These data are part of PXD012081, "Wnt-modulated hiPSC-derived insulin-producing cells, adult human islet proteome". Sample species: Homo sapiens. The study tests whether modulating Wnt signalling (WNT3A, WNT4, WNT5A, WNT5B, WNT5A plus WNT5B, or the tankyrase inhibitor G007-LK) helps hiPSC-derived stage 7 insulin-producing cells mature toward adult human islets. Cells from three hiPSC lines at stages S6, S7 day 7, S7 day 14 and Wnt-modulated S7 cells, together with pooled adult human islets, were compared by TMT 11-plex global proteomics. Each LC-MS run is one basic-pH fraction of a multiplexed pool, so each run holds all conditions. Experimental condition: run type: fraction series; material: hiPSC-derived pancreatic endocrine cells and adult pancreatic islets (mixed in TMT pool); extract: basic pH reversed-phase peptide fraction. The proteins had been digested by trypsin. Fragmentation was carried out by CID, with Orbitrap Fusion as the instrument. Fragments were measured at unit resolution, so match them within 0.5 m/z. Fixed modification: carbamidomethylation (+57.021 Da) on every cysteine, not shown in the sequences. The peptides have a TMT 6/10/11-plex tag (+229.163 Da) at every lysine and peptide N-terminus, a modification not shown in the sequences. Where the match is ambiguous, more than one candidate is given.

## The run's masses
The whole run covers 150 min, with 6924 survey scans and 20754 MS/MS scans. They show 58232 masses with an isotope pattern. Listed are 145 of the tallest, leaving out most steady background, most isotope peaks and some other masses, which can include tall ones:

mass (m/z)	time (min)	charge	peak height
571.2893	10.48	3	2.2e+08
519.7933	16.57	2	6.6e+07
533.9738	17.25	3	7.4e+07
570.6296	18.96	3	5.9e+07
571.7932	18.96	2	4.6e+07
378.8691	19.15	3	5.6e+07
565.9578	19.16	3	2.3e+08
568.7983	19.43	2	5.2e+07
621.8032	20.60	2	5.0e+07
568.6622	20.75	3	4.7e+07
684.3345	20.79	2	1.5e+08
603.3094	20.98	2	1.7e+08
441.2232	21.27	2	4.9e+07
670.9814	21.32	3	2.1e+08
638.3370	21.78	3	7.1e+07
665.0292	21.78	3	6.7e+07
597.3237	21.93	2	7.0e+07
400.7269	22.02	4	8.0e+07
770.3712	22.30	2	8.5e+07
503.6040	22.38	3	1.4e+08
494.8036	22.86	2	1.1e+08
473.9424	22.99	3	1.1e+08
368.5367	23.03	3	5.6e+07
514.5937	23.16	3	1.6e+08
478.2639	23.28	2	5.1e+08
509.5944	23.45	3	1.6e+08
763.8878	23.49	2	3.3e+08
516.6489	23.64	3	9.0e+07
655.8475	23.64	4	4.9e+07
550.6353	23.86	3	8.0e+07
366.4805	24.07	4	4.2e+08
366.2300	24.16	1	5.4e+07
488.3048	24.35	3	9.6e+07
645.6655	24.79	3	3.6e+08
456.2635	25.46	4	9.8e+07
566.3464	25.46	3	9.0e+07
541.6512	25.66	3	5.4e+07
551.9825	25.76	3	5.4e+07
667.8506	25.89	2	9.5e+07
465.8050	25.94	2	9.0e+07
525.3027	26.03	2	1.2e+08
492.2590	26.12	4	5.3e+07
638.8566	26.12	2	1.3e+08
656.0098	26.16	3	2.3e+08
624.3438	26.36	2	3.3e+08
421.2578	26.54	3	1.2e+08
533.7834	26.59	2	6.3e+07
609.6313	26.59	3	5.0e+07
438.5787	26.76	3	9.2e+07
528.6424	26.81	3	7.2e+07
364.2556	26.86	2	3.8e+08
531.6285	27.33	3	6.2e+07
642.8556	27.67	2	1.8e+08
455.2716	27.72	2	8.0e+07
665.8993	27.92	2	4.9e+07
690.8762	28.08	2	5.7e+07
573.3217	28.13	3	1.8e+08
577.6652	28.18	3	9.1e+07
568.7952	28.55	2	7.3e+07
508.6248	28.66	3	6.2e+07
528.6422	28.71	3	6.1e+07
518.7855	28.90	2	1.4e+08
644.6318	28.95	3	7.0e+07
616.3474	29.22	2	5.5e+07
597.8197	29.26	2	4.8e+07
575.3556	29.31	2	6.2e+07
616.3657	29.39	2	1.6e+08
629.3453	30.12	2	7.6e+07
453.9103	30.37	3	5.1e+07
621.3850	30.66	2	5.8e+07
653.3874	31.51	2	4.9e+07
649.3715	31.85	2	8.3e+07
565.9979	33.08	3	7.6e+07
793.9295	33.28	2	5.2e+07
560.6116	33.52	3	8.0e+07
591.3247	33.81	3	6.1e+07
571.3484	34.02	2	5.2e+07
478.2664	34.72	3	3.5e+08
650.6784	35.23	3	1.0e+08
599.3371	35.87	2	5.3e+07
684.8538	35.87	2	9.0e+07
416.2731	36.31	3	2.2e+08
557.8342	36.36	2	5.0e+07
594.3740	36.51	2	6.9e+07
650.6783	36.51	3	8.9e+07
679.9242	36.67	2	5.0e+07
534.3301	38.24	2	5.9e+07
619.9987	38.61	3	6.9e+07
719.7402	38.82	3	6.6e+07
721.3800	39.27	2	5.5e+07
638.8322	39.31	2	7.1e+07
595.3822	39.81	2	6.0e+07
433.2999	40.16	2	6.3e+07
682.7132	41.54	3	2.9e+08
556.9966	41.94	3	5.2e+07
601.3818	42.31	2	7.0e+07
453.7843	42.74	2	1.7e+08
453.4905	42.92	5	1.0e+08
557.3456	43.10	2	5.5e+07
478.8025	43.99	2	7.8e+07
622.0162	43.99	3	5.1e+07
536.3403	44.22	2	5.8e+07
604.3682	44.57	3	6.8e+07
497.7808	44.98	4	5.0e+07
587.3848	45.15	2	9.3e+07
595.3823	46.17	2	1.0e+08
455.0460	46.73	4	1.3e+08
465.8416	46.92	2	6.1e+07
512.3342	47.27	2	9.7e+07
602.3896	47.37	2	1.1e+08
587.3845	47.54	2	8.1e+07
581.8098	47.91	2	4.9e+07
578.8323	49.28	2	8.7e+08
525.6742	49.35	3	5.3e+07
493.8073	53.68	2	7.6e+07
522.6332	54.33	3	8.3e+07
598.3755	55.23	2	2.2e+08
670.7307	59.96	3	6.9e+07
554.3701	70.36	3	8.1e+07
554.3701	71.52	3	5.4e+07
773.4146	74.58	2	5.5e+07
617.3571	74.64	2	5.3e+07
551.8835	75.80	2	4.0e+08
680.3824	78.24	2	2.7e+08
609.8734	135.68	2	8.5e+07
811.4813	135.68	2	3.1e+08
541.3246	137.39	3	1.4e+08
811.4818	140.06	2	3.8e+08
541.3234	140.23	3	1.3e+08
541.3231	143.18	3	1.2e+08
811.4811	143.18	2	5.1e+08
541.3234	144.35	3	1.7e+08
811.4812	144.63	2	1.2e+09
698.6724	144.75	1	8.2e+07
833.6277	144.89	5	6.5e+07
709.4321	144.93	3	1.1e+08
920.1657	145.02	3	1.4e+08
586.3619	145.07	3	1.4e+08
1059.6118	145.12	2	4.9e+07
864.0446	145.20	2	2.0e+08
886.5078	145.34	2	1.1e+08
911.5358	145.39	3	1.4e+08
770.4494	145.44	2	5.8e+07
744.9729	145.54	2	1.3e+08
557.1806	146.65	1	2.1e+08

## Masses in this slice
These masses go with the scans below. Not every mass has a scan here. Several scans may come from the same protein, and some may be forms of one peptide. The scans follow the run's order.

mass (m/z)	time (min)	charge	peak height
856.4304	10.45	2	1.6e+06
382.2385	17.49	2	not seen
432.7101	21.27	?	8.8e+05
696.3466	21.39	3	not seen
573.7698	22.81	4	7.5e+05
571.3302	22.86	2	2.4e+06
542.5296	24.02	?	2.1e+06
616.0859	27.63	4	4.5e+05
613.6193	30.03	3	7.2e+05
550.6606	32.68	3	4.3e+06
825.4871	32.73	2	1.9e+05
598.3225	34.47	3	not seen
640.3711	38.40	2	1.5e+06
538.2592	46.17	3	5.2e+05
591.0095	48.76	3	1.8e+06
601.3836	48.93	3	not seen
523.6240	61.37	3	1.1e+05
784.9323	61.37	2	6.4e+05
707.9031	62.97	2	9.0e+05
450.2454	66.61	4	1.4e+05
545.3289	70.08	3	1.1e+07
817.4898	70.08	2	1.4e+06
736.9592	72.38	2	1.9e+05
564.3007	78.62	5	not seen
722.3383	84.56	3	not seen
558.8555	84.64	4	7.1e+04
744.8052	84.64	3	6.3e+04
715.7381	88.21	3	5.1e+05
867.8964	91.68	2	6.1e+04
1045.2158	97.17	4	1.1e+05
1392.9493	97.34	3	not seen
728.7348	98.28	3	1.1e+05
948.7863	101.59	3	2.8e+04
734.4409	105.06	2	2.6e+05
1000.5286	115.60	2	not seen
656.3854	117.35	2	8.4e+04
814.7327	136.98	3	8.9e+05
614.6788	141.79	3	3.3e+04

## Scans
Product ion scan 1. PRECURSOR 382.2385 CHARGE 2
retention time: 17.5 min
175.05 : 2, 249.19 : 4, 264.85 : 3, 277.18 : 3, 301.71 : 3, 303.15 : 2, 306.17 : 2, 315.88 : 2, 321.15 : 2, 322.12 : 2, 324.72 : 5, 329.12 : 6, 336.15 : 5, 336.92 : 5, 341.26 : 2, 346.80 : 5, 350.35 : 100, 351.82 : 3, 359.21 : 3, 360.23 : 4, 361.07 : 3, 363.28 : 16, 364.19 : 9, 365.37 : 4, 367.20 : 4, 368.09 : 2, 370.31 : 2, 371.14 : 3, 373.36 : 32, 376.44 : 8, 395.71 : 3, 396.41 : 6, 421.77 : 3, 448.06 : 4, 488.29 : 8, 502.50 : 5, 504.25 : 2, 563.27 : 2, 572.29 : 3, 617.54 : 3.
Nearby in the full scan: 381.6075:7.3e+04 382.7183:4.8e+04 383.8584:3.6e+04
Explained peaks: no assignments
Candidate sequences: unidentified

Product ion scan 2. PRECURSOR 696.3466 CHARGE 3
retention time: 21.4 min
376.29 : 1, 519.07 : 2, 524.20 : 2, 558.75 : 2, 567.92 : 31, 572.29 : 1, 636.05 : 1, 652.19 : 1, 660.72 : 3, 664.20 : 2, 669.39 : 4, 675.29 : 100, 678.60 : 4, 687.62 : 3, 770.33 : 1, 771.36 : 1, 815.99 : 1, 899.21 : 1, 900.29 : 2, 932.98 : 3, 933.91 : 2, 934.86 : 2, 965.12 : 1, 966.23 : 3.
Explained peaks: no assignments
Candidate sequences:
#1 YCNCNSSM[Oxidation]PRPVK 0.60

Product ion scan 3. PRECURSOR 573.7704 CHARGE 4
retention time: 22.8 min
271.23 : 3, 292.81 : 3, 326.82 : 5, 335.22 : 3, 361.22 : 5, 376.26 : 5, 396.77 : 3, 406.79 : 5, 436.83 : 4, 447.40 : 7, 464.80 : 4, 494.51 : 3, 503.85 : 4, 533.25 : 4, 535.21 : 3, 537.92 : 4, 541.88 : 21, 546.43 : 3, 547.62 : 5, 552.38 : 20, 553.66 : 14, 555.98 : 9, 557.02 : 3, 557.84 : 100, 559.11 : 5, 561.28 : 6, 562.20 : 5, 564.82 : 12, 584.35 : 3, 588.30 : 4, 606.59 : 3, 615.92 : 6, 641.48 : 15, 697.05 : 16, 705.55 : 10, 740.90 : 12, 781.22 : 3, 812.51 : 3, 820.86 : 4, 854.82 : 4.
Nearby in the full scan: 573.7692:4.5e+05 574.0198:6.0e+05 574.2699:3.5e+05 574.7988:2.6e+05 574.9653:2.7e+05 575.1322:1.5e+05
Explained peaks: y1+ +K (376.26) | y2+ +A (447.40) | y3+ +H (584.35) | y7++ (561.28) | y8++ +C (641.48) | y9++ +Q (705.55) | y10++ +A (740.90) | y11++ +C (820.86) | b11++ (854.82) | y7-H2O++ (552.38)
Candidate sequences:
#1 M[Oxidation]M[Oxidation]QCAQCDHWVHAK 0.99

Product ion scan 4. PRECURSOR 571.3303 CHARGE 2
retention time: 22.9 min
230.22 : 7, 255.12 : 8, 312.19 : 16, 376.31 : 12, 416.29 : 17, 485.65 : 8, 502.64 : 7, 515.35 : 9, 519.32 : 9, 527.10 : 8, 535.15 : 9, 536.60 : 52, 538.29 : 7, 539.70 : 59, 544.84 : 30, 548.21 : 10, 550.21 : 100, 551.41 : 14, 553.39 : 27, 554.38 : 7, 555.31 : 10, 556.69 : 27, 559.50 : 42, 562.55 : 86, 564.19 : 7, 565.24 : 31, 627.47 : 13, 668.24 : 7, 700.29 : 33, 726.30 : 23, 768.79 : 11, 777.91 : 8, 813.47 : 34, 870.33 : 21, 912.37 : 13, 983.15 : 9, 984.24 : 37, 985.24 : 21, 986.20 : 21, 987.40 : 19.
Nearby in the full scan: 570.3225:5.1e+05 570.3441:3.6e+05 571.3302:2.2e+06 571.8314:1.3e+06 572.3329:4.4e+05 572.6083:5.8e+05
Explained peaks: y6+ (627.47) | y7+ +V (726.30) | b2+ +GE (416.29) | b3+ +V (515.35) | b5+ +GQ (700.29) | b6+ +I (813.47) | b7+ +G (870.33) | y2-NH3+ (255.12) | y3-NH3+ (312.19) | prec-H2O++ (562.55)
Candidate sequences:
#1 GEVGQIGPR 0.99

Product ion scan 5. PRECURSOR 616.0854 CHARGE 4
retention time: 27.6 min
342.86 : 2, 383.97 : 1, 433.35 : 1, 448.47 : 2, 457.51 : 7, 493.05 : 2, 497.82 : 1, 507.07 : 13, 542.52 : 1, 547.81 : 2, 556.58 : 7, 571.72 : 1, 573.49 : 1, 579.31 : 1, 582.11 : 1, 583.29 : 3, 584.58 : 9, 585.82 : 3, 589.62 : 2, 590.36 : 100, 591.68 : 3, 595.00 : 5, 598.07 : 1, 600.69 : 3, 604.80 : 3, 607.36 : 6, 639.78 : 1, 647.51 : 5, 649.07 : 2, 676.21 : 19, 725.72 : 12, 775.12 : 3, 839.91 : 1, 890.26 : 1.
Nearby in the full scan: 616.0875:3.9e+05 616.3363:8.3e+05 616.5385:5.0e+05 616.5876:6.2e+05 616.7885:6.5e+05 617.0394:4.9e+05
Explained peaks: y8++ (583.29) | y10++ +GA (647.51) | y11++ +G (676.21) | y12++ +V (725.72) | y13++ +V (775.12) | b6++ (457.51) | b7++ +V (507.07) | b8++ +V (556.58) | b9++ +G (584.58)
Candidate sequences:
#1 SQHTTEVVGGAPQHEQIGK 0.99

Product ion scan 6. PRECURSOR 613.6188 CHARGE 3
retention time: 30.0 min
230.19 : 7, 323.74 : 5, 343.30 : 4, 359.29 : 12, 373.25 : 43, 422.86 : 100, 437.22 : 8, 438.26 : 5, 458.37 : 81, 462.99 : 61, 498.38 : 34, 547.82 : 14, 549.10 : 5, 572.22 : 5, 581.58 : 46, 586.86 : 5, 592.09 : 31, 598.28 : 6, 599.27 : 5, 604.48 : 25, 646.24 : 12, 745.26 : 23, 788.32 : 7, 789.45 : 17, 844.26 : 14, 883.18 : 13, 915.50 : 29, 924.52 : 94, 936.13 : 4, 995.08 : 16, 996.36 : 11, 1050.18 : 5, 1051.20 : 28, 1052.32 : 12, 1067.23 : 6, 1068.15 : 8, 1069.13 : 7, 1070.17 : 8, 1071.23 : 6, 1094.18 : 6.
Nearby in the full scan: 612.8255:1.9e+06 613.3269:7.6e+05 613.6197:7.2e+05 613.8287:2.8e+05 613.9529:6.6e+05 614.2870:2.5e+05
Explained peaks: y8+ (924.52) | y8++ (462.99) | y9+ +A (995.08) | y9++ (498.38) | y10+ +V (1094.18) | y10++ (547.82) | b4+ (646.24) | b5+ +V (745.26) | b5++ (373.25) | b6+ +V (844.26) | b6++ (422.86) | b7+ +A (915.50) | b7++ (458.37)
Candidate sequences:
#1 AGCQVVAPSDM[Oxidation]MDGR 0.45
#2 AGCQVVAPSDMM[Oxidation]DGR 0.45
These differ only in where the modification sits.

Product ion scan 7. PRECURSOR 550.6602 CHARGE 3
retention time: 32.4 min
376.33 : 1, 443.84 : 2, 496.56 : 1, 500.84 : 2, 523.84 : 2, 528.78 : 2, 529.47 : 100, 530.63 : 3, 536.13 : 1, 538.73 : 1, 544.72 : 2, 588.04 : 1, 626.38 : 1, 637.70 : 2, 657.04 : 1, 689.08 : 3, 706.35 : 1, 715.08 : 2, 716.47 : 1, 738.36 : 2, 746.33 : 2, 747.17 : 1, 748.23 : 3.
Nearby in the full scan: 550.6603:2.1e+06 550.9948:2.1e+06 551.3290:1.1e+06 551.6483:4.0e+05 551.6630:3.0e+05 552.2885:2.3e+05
Explained peaks: b8++ (689.08) | b9++ +V (738.36) | y6-H2O+ (746.33) | y6-H2O+ 13C (747.17)
Candidate sequences:
#1 VKAEM[Oxidation]ETLVR 0.90

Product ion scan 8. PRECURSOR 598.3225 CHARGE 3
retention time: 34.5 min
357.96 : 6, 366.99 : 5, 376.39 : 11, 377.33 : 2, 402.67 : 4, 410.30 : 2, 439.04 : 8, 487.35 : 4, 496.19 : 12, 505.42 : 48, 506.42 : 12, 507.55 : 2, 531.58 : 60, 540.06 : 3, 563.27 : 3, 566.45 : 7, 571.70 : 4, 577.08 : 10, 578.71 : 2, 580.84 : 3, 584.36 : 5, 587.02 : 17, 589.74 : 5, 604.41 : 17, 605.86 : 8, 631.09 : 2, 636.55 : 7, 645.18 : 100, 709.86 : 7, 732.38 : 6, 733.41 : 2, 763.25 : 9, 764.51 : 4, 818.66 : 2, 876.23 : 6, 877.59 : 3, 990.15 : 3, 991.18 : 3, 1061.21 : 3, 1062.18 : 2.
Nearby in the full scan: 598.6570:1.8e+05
Explained peaks: y1+ +K (376.39) | y2+ +E (505.42) | y3+ +V (604.41) | y4+ +Q (732.38) | b4+ (763.25) | b6++ +LN (496.19) | b7++ +A (531.58) | y9++ or b9++ (645.18) | y2+ 13C (506.42) | y4+ 13C (733.41)
Candidate sequences:
#1 M[Oxidation]QEELNAQVEK 0.99

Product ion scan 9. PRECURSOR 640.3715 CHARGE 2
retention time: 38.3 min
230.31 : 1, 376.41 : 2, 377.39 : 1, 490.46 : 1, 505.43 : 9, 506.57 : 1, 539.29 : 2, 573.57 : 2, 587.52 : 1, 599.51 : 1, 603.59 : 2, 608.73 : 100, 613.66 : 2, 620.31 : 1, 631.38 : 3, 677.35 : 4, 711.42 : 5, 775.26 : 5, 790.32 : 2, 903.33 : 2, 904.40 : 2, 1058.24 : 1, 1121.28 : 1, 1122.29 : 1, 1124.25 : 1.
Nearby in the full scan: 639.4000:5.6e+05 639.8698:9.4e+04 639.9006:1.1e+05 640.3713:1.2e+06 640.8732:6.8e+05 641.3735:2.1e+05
Explained peaks: y1+ +K (376.41) | y2+ +E (505.43) | y3+ +D (620.31) | y4+ +G (677.35) | b5+ (775.26) | prec-H2O++ (631.38) | y2+ 13C (506.57)
Candidate sequences:
#1 M[Oxidation]LLGDEK 0.99

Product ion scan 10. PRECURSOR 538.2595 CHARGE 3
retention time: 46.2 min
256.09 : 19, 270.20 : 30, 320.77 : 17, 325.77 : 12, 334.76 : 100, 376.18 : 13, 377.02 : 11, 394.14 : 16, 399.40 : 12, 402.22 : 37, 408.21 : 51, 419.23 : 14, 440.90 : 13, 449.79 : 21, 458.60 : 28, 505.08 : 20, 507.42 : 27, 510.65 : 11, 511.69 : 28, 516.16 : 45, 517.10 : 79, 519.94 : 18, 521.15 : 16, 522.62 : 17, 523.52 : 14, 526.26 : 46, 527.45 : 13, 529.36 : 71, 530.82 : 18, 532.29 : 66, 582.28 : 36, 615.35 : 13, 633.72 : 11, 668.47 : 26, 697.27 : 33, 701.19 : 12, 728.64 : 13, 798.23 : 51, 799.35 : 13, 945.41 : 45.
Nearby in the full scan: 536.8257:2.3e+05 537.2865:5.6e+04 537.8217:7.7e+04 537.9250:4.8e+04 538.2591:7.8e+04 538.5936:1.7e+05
Explained peaks: y3+ +MIR (419.23) | y4+ +Y (582.28) | y5+ +D (697.27) | y6+ +T (798.23) | y7+ +F (945.41) | b2+ +GD (402.22) | b4++ +HE (334.76) | b5++ +F (408.21) | b6++ +T (458.60) | b7++ +D (516.16) | b6-H2O++ (449.79) | b7-H2O++ (507.42) | y2-H2O+ or b3++ (270.20) | b5-H2O++ or y6++ (399.40) | prec-H2O+++ (532.29) | y6+ 13C (799.35)
Candidate sequences:
#1 GDHEFTDYMIR 0.99

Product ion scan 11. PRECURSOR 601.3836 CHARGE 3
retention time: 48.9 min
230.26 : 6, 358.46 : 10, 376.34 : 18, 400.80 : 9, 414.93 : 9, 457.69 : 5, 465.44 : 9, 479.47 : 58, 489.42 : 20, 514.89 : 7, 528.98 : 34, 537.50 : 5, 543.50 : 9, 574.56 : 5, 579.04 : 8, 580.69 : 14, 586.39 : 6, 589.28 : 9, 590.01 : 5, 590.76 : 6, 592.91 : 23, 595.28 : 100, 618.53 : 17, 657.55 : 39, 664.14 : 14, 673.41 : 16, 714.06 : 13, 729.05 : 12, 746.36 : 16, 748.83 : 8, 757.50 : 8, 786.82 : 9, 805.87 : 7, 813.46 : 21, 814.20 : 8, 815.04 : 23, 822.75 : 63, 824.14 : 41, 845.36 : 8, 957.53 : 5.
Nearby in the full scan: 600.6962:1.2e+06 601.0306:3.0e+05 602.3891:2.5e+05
Explained peaks: y1+ +K (376.34) | y2+ +I (489.42) | y3+ +E (618.53) | y4+ +Q (746.36) | y5+ +V (845.36) | b5++ (479.47) | b6++ +V (528.98) | b7++ +Q (592.91) | b8++ +E (657.55) | b9++ +I (714.06) | b3++ or y1-H2O+ (358.46) | b4++ or y5-NH3++ (414.93)
Candidate sequences:
#1 KAGIEVQEIK 0.99

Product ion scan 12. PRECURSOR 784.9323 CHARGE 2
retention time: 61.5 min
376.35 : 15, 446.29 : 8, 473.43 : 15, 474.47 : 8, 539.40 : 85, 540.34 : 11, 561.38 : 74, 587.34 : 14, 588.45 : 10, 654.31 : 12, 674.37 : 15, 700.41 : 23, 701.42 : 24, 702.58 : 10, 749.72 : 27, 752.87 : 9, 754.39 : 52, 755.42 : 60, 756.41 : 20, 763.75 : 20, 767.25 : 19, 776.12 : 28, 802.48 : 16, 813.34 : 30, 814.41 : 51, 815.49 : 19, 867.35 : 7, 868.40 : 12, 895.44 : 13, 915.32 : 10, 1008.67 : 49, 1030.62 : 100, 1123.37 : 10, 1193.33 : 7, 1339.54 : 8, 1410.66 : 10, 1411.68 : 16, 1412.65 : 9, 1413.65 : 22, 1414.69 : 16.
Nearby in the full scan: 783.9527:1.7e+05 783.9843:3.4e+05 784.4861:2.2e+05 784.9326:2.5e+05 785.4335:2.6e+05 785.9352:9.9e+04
Explained peaks: y1+ +K (376.35) | y2+ +Y (539.40) | y3+ +D (654.31) | y5+ +QL (895.44) | y6+ +I (1008.67) | b2+ +SE (446.29) | b3+ +D (561.38) | b4+ +I (674.37) | b5+ +Q (802.48) | b7+ +LD (1030.62) | prec-H2O++ (776.12) | y2+ 13C (540.34)
Candidate sequences:
#1 SEDIQLDYK 0.99

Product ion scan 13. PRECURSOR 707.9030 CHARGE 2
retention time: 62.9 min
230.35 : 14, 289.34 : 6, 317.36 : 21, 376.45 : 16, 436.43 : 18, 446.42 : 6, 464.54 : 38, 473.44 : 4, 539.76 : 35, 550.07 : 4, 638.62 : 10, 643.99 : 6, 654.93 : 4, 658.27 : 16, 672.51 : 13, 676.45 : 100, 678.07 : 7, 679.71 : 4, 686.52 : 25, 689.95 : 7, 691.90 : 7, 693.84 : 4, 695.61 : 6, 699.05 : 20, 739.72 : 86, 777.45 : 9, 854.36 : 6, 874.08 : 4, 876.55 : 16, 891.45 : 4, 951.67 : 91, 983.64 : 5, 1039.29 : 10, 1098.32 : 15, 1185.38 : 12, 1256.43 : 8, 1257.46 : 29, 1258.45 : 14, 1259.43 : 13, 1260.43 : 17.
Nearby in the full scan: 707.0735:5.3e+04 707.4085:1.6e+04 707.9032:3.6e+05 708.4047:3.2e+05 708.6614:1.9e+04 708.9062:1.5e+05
Explained peaks: y1+ +K (376.45) | y2+ +Y (539.76) | y3+ +V (638.62) | y4+ +T (739.72) | y6+ +PD (951.67) | y7++ +F (550.07) | b1+ +S (317.36) | b2+ +F (464.54) | b4+ +PD (676.45) | b5+ +T (777.45) | b6+ +V (876.55) | b2-H2O+ (446.42) | a1+ (289.34) | a2+ (436.43) | prec-H2O++ (699.05)
Candidate sequences:
#1 SFPDTVYK 0.99

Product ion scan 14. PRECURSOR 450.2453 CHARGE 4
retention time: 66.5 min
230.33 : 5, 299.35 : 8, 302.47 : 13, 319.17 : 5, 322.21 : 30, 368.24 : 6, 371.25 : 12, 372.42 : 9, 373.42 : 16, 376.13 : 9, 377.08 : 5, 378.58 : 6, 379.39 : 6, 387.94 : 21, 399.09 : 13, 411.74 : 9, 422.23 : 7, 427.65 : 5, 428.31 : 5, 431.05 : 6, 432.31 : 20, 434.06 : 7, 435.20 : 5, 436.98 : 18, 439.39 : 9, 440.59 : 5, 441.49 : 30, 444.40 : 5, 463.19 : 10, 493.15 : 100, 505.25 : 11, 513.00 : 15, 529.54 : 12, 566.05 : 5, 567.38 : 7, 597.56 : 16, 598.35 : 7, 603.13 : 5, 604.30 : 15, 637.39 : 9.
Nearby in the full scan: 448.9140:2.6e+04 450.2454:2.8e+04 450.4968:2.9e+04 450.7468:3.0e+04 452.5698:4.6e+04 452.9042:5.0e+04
Explained peaks: y2+ +FR (322.21) | y5+ +AEN[Deamidated] (637.39) | y9++ (529.54) | y10+++ +H (399.09) | b2+ +QF (505.25) | b3+ +V (604.30) | b4++ +H (371.25) | b6++ +LA (463.19) | b7++ +V (513.00) | b9+++ +HA (411.74) | b11+++ +EN[Deamidated] (493.15) | y6++ or b8+++ (387.94) | y3+ or y7++ (436.98)
Candidate sequences:
#1 QFVHLAVHAEN[Deamidated]FR 0.98

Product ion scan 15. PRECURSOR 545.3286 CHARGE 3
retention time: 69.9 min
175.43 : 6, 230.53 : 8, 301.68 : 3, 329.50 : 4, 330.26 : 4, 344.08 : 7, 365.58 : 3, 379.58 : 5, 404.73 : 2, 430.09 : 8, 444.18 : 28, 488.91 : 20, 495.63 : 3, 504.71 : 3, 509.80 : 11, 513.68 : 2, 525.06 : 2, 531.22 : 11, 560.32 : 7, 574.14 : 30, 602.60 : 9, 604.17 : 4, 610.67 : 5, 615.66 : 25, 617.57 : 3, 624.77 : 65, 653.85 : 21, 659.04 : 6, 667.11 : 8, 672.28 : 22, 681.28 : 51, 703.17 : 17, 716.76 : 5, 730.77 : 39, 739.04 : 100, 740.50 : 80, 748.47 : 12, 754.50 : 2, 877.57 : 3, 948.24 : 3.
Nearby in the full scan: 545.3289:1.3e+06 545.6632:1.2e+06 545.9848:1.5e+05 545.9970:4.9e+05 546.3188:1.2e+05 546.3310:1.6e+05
Explained peaks: y6+ (748.47) | y7+ +E (877.57) | y9++ +KA (653.85) | b4++ (444.18) | b5++ +M (509.80) | b6++ +E (574.14) | b7++ +T (624.77) | b8++ +L (681.28) | b9++ +V (730.77) | b3-NH3+ (740.50) | b8-H2O++ or b8-NH3++ (672.28)
Candidate sequences:
#1 VKAEMETLVR 0.99

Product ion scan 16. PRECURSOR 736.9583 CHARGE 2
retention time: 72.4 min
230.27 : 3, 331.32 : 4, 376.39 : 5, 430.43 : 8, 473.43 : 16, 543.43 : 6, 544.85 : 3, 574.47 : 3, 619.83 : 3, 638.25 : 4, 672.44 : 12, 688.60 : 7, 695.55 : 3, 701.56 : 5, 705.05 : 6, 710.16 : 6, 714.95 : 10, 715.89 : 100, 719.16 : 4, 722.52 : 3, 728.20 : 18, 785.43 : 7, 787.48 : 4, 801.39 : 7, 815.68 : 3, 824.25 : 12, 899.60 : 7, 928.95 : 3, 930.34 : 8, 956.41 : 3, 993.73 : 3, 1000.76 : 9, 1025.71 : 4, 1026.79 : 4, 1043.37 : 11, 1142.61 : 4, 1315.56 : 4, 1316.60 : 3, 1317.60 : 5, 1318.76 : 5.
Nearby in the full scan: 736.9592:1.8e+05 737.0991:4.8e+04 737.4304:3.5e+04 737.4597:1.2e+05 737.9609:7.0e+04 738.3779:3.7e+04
Explained peaks: y1+ +K (376.39) | y2+ +P (473.43) | y3+ +T (574.47) | y4+ +N (688.60) | y5+ +I (801.39) | y6+ +E (930.34) | y7+ +I (1043.37) | y8+ +V (1142.61) | b1+ +T (331.32) | b2+ +V (430.43) | b3+ +I (543.43) | b4+ +E (672.44) | b5+ +I (785.43) | b6+ +N (899.60) | b7+ +T (1000.76) | y7-H2O+ (1025.71) | y7-NH3+ (1026.79) | prec-H2O++ (728.20)
Candidate sequences:
#1 TVIEINTPK 0.99

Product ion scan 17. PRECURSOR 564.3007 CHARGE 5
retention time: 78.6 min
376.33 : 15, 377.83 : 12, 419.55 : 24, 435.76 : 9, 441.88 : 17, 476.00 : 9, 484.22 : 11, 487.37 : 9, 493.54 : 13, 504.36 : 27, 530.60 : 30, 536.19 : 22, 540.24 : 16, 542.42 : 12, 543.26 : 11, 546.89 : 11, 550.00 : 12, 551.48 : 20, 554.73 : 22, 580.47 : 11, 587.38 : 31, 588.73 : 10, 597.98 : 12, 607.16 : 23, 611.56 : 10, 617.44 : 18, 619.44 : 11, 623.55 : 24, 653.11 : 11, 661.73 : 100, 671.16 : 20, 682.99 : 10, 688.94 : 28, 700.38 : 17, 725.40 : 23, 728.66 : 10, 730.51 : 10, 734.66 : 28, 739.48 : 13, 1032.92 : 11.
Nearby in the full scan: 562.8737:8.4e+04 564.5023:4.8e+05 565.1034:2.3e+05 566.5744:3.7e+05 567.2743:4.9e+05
Explained peaks: y1+ +K (376.33) | y2+ +Q (504.36) | y3+ +I (617.44) | y4++ +H (377.83) | y7++ +TLD (542.42) | b3+ +DIE (587.38) | b4+ +L (700.38) | b5++ +H (419.55) | b6++ +L (476.00) | y10+++ or b11+++ (493.54) | b10++ or y9++ (671.16) | b11-H2O++ or y10-H2O++ (730.51) | y10++ or b11++ (739.48)
Candidate sequences:
#1 DIELHLESSSHQETLDHIQK 0.99

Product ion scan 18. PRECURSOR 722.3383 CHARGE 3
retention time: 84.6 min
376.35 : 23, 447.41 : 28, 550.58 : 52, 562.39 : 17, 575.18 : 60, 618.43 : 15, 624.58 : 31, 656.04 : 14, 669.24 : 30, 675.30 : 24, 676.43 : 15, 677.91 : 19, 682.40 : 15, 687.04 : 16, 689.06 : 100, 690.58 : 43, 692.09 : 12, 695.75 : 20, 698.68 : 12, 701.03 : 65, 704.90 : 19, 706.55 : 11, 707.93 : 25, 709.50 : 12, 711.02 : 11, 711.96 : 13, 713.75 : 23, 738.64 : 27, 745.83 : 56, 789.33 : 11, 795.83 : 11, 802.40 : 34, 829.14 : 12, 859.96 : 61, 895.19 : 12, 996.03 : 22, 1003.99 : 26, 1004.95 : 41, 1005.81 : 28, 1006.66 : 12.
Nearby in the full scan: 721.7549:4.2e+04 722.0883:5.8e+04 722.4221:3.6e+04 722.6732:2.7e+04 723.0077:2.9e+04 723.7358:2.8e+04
Explained peaks: no assignments
Candidate sequences: not identified

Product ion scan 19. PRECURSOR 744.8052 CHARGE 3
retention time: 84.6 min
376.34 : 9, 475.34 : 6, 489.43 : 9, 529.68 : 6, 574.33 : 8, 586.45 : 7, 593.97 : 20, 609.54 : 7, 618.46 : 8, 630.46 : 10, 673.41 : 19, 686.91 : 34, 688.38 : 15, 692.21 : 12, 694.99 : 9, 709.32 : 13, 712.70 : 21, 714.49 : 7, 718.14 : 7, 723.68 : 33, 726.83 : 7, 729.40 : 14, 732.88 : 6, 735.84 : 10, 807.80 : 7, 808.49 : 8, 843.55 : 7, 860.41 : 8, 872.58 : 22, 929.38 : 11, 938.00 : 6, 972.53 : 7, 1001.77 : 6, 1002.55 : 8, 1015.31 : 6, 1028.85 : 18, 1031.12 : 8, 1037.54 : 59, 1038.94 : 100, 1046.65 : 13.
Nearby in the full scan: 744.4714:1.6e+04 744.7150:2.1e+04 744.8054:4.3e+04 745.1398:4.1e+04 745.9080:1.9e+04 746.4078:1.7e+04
Explained peaks: y1+ +K (376.34) | y2+ +L (489.43) | y3+ +E (618.46) | y5+ +LE (860.41) | y7+ +GE (1046.65) | b3++ +KKL (529.68) | b4++ +E (593.97) | b6++ +GE (686.91) | b8++ +LE (808.49) | b9++ +E (872.58) | b10++ +L (929.38) | y4-H2O+ (729.40) | y5-NH3+ (843.55)
Candidate sequences:
#1 KKLEGELEELK 0.99

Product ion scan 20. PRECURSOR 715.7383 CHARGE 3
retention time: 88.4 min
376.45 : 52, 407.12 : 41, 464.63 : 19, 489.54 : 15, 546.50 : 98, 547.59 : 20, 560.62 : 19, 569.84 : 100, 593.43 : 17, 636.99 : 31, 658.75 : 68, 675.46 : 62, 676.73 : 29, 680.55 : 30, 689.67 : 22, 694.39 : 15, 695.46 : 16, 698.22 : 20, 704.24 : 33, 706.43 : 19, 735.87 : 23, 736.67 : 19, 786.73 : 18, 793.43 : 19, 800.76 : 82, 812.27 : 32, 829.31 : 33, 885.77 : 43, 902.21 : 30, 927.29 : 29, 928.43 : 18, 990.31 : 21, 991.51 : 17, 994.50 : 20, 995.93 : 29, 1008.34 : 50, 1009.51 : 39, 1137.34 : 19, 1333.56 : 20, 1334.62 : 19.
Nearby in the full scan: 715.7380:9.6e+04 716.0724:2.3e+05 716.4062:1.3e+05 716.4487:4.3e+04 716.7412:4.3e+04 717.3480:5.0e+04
Explained peaks: y3+ +GIK (546.50) | y4+ +E (675.46) | y5+ +H (812.27) | y6+ +D (927.29) | y8+ +PI (1137.34) | y10++ +SQ (676.73) | y14++ (902.21) | b3+ +IYS (593.43) | b4+ +L (706.43) | b5+ +S (793.43) | b7+ +SQ (1008.34) | b10+ +PID (1333.56) | b11++ +H (735.87) | b12++ +E (800.76) | b13++ +G (829.31) | b14++ +I (885.77) | b7-H2O+ (990.31) | y3+ 13C (547.59) | y6+ 13C (928.43) | b7-H2O+ 13C (991.51) | b7+ 13C (1009.51) | b10+ 13C (1334.62)
Candidate sequences:
#1 IYSLSSQPIDHEGIK 0.99

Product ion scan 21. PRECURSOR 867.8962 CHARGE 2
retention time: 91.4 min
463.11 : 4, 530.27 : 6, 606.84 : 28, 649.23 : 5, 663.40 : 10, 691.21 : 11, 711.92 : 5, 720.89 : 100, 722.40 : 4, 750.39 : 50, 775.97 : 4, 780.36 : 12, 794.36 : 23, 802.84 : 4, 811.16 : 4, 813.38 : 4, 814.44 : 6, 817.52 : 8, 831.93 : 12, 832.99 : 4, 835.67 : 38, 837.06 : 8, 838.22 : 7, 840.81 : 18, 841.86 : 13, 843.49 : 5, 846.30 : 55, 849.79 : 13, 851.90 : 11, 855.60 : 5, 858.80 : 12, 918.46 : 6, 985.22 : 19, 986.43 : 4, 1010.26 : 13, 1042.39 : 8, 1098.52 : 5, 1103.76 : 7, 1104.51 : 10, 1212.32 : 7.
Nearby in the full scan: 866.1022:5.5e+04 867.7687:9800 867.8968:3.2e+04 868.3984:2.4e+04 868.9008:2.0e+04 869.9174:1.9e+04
Explained peaks: y8+ (985.22) | b2+ +YH (530.27) | b4+ +GY (750.39) | b6+ +PY (1010.26) | b8+ +SD (1212.32) | b8++ (606.84) | b9++ +L (663.40) | b10++ +D (720.89) | b11++ +F (794.36) | a4+ (722.40) | prec-H2O++ (858.80)
Candidate sequences:
#1 YHGYPYSDLDFE 0.99

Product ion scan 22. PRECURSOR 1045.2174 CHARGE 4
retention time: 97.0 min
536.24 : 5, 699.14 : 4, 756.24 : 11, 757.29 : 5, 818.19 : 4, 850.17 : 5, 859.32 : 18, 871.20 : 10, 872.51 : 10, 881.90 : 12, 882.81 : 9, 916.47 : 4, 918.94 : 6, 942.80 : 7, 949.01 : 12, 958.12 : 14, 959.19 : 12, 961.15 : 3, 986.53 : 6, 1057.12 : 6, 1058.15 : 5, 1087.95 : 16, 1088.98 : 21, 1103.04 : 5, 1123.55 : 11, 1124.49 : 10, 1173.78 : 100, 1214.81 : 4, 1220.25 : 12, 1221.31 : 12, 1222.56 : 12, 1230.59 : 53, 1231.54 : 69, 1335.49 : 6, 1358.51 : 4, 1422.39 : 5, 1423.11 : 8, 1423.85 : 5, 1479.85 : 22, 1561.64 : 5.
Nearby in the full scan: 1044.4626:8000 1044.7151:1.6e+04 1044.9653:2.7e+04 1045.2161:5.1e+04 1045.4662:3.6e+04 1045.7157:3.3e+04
Explained peaks: y4+ (536.24) | y5+ +Y (699.14) | y6+ +G (756.24) | y7+ +D (871.20) | y8+ +S (958.12) | y9+ +V (1057.12) | y10+ +Y (1220.25) | y17++ (916.47) | b13++ (881.90) | b17++ (1087.95) | b18++ +A (1123.55) | b20++ +VD (1230.59) | y6+ 13C (757.29) | y10+ 13C (1221.31)
Candidate sequences:
#1 SMQP[Oxidation]GSDQNHFCQPTDVAVDPGTGAIYVSDGYCNSR as its M+2 isotope 0.65
#2 SM[Oxidation]QPGSDQNHFCQPTDVAVDPGTGAIYVSDGYCNSR as its M+2 isotope 0.25
These differ only in where the modification sits.

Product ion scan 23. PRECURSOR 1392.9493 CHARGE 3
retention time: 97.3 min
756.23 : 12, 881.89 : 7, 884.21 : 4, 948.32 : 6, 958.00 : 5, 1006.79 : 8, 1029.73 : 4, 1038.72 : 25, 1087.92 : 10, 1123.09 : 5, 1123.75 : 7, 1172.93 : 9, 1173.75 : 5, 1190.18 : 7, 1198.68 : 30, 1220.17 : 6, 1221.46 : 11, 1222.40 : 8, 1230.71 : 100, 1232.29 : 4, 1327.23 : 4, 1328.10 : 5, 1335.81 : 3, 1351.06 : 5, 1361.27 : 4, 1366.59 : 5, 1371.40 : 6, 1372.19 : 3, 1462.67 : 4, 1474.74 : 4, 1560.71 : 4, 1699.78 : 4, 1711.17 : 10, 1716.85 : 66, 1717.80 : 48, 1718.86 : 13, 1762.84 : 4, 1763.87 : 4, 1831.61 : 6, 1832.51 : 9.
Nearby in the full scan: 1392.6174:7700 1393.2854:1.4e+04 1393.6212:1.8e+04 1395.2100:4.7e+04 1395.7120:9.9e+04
Explained peaks: y6+ (756.23) | y10+ (1220.17) | y16+ (1716.85) | y17+ +D (1831.61) | b7+ (948.32) | b9+ +QN (1190.18) | b10+ +H (1327.23) | b13++ +FCQ (881.89) | b16++ +PTD (1038.72) | b17++ +V (1087.92) | b19++ +AV (1172.93) | b20++ +D (1230.71) | b30++ (1711.17) | y23-H2O++ (1198.68) | b20-H2O++ (1221.46) | y16+ 13C (1717.80)
Candidate sequences:
#1 SMQP[Oxidation]GSDQNHFCQPTDVAVDPGTGAIYVSDGYCNSR as its M+1 isotope 0.65
#2 SM[Oxidation]QPGSDQNHFCQPTDVAVDPGTGAIYVSDGYCNSR as its M+1 isotope 0.20
These differ only in where the modification sits.

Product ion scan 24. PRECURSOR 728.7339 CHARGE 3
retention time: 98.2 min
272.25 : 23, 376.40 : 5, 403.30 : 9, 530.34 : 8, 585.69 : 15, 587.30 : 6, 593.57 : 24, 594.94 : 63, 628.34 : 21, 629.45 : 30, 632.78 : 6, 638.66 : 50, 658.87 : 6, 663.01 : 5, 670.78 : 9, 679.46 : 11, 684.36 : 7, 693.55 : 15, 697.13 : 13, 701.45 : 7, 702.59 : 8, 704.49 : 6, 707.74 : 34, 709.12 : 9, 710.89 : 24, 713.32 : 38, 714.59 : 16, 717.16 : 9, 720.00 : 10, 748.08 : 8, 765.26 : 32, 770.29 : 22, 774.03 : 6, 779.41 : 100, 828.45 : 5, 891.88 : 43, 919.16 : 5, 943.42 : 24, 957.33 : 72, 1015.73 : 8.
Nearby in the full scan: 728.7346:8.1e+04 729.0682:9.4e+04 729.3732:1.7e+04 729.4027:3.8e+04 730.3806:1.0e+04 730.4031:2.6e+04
Explained peaks: no assignments
Candidate sequences: none found

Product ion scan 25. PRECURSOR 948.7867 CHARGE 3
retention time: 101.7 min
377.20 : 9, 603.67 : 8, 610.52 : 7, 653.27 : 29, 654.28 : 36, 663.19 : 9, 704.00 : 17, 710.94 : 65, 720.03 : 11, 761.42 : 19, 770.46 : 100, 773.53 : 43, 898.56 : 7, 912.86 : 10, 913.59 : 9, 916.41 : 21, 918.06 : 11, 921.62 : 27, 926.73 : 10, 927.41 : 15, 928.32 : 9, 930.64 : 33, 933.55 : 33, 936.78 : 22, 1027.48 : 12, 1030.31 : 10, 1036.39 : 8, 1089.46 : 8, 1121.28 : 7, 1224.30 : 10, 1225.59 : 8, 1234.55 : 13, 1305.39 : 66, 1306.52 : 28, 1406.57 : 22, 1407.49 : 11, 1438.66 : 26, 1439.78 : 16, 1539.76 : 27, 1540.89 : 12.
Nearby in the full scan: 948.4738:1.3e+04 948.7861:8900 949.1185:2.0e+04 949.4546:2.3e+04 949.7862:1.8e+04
Explained peaks: y3+ +DSR (377.20) | y7+ (773.53) | y10+ +STC (1121.28) | y12+ +PS (1305.39) | y12++ (653.27) | y13+ +T (1406.57) | y13++ (704.00) | b12+ (1438.66) | b12++ (720.03) | b13+ +T (1539.76) | b13++ (770.46) | b18++ (1036.39) | b22++ (1234.55) | y8-NH3+ (916.41) | b12-H2O++ (710.94) | b13-H2O++ (761.42) | b18-H2O++ (1027.48) | b22-H2O++ (1225.59) | y8+ or y18++ (933.55) | y12+ 13C (1306.52) | y13+ 13C (1407.49) | b12+ 13C (1439.78) | b13+ 13C (1540.89)
Candidate sequences:
#1 DPSESSFSSATLTPSSTCPSLVDSR 0.90

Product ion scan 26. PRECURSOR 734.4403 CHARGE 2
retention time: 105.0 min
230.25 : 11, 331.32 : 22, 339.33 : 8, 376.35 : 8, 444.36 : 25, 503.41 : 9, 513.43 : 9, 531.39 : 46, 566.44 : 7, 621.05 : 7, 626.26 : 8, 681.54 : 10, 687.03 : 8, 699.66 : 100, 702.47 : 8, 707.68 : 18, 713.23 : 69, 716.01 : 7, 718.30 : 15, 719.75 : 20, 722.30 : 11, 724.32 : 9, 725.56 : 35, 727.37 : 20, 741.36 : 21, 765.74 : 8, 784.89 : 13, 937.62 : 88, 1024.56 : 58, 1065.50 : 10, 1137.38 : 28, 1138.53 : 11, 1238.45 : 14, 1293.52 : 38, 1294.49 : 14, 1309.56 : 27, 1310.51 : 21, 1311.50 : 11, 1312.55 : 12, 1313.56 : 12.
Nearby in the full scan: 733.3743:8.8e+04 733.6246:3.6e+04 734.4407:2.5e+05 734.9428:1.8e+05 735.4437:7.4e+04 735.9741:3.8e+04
Explained peaks: y6+ (741.36) | y8+ +PV (937.62) | y9+ +S (1024.56) | b1+ +T (331.32) | b2+ +L (444.36) | b5+ +SPV (727.37) | b8+ +PLQ (1065.50) | b10+ +LD (1293.52) | a3+ (503.41) | y4+ or b3+ (531.39) | prec-H2O++ (725.56) | b10+ 13C (1294.49)
Candidate sequences:
#1 TLSPVPLQLDR 0.99

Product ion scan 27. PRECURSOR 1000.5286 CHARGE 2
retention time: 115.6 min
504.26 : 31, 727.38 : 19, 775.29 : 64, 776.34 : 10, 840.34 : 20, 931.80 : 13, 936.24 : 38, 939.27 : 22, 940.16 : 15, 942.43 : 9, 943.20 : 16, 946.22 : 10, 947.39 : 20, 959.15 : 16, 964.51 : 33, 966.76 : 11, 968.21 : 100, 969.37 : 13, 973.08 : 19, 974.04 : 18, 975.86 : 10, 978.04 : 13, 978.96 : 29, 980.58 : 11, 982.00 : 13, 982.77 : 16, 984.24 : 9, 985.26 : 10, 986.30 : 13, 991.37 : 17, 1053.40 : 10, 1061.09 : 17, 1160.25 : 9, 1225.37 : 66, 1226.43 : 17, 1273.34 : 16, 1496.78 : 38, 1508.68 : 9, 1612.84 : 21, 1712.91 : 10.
Explained peaks: y4+ (504.26) | y7+ +GVD (775.29) | y9+ +GD (947.39) | y11+ +VN (1160.25) | y12+ +L (1273.34) | y15+ +PLE (1612.84) | b5+ (727.38) | b6+ +L (840.34) | b7+ +V (939.27) | b8+ +N (1053.40) | b10+ +GD (1225.37) | b13+ +GVD (1496.78) | b15+ +SE (1712.91) | prec-H2O++ (991.37) | y7+ 13C (776.34) | b7+ 13C (940.16) | b10+ 13C (1226.43)
Candidate sequences:
#1 GTPLELVNGDGVDSEIR 0.99

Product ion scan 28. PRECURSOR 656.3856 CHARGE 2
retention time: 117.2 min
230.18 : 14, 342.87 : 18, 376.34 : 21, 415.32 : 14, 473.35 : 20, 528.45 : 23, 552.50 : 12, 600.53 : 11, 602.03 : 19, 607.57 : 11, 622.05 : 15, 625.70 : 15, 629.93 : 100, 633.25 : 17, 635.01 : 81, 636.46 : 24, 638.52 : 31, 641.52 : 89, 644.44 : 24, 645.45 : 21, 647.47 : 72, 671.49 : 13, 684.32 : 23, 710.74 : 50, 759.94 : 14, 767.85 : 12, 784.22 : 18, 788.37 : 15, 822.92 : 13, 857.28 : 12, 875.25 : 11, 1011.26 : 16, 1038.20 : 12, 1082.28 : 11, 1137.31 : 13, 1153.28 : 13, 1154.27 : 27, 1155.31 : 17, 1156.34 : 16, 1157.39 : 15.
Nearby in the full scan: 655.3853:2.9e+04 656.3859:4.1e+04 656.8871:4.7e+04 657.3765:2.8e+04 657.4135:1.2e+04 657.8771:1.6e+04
Explained peaks: y5+ (671.49) | y6+ +I (784.22) | y8+ +NI (1011.26) | b2+ +AN (415.32) | b3+ +I (528.45) | b4+ +I (641.52) | b5+ +F (788.37) | b6+ +S (875.25) | b6-H2O+ (857.28) | prec-H2O++ (647.47)
Candidate sequences:
#1 ANIIFSYVR 0.99

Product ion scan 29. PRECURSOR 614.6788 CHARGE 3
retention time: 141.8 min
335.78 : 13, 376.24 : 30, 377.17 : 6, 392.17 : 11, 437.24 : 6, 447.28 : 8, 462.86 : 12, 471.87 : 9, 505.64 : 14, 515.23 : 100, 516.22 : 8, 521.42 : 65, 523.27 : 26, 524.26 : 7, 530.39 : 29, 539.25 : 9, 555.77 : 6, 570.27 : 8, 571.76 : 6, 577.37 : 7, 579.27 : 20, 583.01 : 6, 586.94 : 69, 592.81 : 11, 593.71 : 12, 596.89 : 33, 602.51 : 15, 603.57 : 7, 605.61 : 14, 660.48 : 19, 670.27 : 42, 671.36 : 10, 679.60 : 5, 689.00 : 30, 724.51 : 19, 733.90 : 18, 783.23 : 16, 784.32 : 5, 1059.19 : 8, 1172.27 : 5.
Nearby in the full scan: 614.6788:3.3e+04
Explained peaks: y1+ +K (376.24) | y2+ +M[Oxidation] (523.27) | y3+ +F (670.27) | y3++ (335.78) | y4+ +L (783.23) | y4++ (392.17) | y8++ (577.37) | b4+ (689.00) | b6++ +PS (437.24) | b8++ +SV (530.39) | b9++ +L (586.94) | b10++ +F (660.48) | b11++ +M[Oxidation] (733.90) | b7-H2O++ (471.87) | b8-H2O++ (521.42) | y1+ 13C (377.17) | y3+ 13C (671.36) | y4+ 13C (784.32)
Candidate sequences:
#1 TPNFPSSVLFM[Oxidation]K 0.90

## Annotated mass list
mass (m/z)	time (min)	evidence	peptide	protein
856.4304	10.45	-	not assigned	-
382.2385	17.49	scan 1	not assigned	-
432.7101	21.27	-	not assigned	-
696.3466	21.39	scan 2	YCNCNSSM[Oxidation]PRPVK (uncertain)	PACS1, if the peptide is right
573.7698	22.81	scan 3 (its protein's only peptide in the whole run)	M[Oxidation]M[Oxidation]QCAQCDHWVHAK	KMT2B (rests on one peptide)
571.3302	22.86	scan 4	GEVGQIGPR	COL11A1
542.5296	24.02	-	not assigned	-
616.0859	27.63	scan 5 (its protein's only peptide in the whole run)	SQHTTEVVGGAPQHEQIGK	ITGA4 (rests on one peptide)
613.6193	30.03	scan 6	AGCQVVAPSDM[Oxidation]MDGR (site uncertain)	ALAD
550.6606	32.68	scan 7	VKAEM[Oxidation]ETLVR	DPYSL5
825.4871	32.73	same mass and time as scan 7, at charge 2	VKAEM[Oxidation]ETLVR	DPYSL5
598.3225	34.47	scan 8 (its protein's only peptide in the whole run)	M[Oxidation]QEELNAQVEK	SELENOS (rests on one peptide)
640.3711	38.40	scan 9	M[Oxidation]LLGDEK	LTN1
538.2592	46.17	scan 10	GDHEFTDYMIR	CMTR1
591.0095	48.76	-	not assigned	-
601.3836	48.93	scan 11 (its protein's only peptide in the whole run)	KAGIEVQEIK	PAM (rests on one peptide)
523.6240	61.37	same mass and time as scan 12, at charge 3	SEDIQLDYK	MXRA8
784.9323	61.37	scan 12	SEDIQLDYK	MXRA8
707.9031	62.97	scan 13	SFPDTVYK	DPYSL5
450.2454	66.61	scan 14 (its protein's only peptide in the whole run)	QFVHLAVHAEN[Deamidated]FR	TBC1D24 (rests on one peptide)
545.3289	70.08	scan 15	VKAEMETLVR	DPYSL5
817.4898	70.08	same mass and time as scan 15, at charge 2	VKAEMETLVR	DPYSL5
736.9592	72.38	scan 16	TVIEINTPK	COL11A1
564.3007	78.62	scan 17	DIELHLESSSHQETLDHIQK	ZNF326
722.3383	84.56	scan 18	not assigned	-
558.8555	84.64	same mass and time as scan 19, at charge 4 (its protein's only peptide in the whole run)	KKLEGELEELK	MYH14 (rests on one peptide)
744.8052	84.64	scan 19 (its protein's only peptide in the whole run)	KKLEGELEELK	MYH14 (rests on one peptide)
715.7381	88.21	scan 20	IYSLSSQPIDHEGIK	PACS1
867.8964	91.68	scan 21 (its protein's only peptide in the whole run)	YHGYPYSDLDFE	TUSC3 (rests on one peptide)
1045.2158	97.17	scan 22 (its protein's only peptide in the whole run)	SMQP[Oxidation]GSDQNHFCQPTDVAVDPGTGAIYVSDGYCNSR as its M+2 isotope (site uncertain)	PAM (rests on one peptide)
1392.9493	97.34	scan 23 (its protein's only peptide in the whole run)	SMQP[Oxidation]GSDQNHFCQPTDVAVDPGTGAIYVSDGYCNSR as its M+1 isotope (site uncertain)	PAM (rests on one peptide)
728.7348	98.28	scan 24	not assigned	-
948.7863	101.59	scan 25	DPSESSFSSATLTPSSTCPSLVDSR	KIF1B
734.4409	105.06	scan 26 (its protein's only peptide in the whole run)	TLSPVPLQLDR	ARSL (rests on one peptide)
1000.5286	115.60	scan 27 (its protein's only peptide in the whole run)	GTPLELVNGDGVDSEIR	PI4KB (rests on one peptide)
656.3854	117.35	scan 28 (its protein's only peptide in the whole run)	ANIIFSYVR	TXNDC16 (rests on one peptide)
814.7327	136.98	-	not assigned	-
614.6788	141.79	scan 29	TPNFPSSVLFM[Oxidation]K	MYOF

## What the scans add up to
- Scans 4 and 16: 2 peptides of Collagen alpha-1(XI) chain (COL11A1, P12107). These scans cover residues 799-807 and 1766-1774 of its 1806 residues.
- Scans 7, 13 and 15: 2 peptides of Dihydropyrimidinase-related protein 5 (DPYSL5, Q9BPU6). These scans cover residues 141-150 and 466-473 of its 564 residues.
- Scans 11, 22 and 23: 2 peptides of Peptidyl-glycine alpha-amidating monooxygenase (PAM, P19021). These scans cover residues 620-655 and 819-828 of its 973 residues.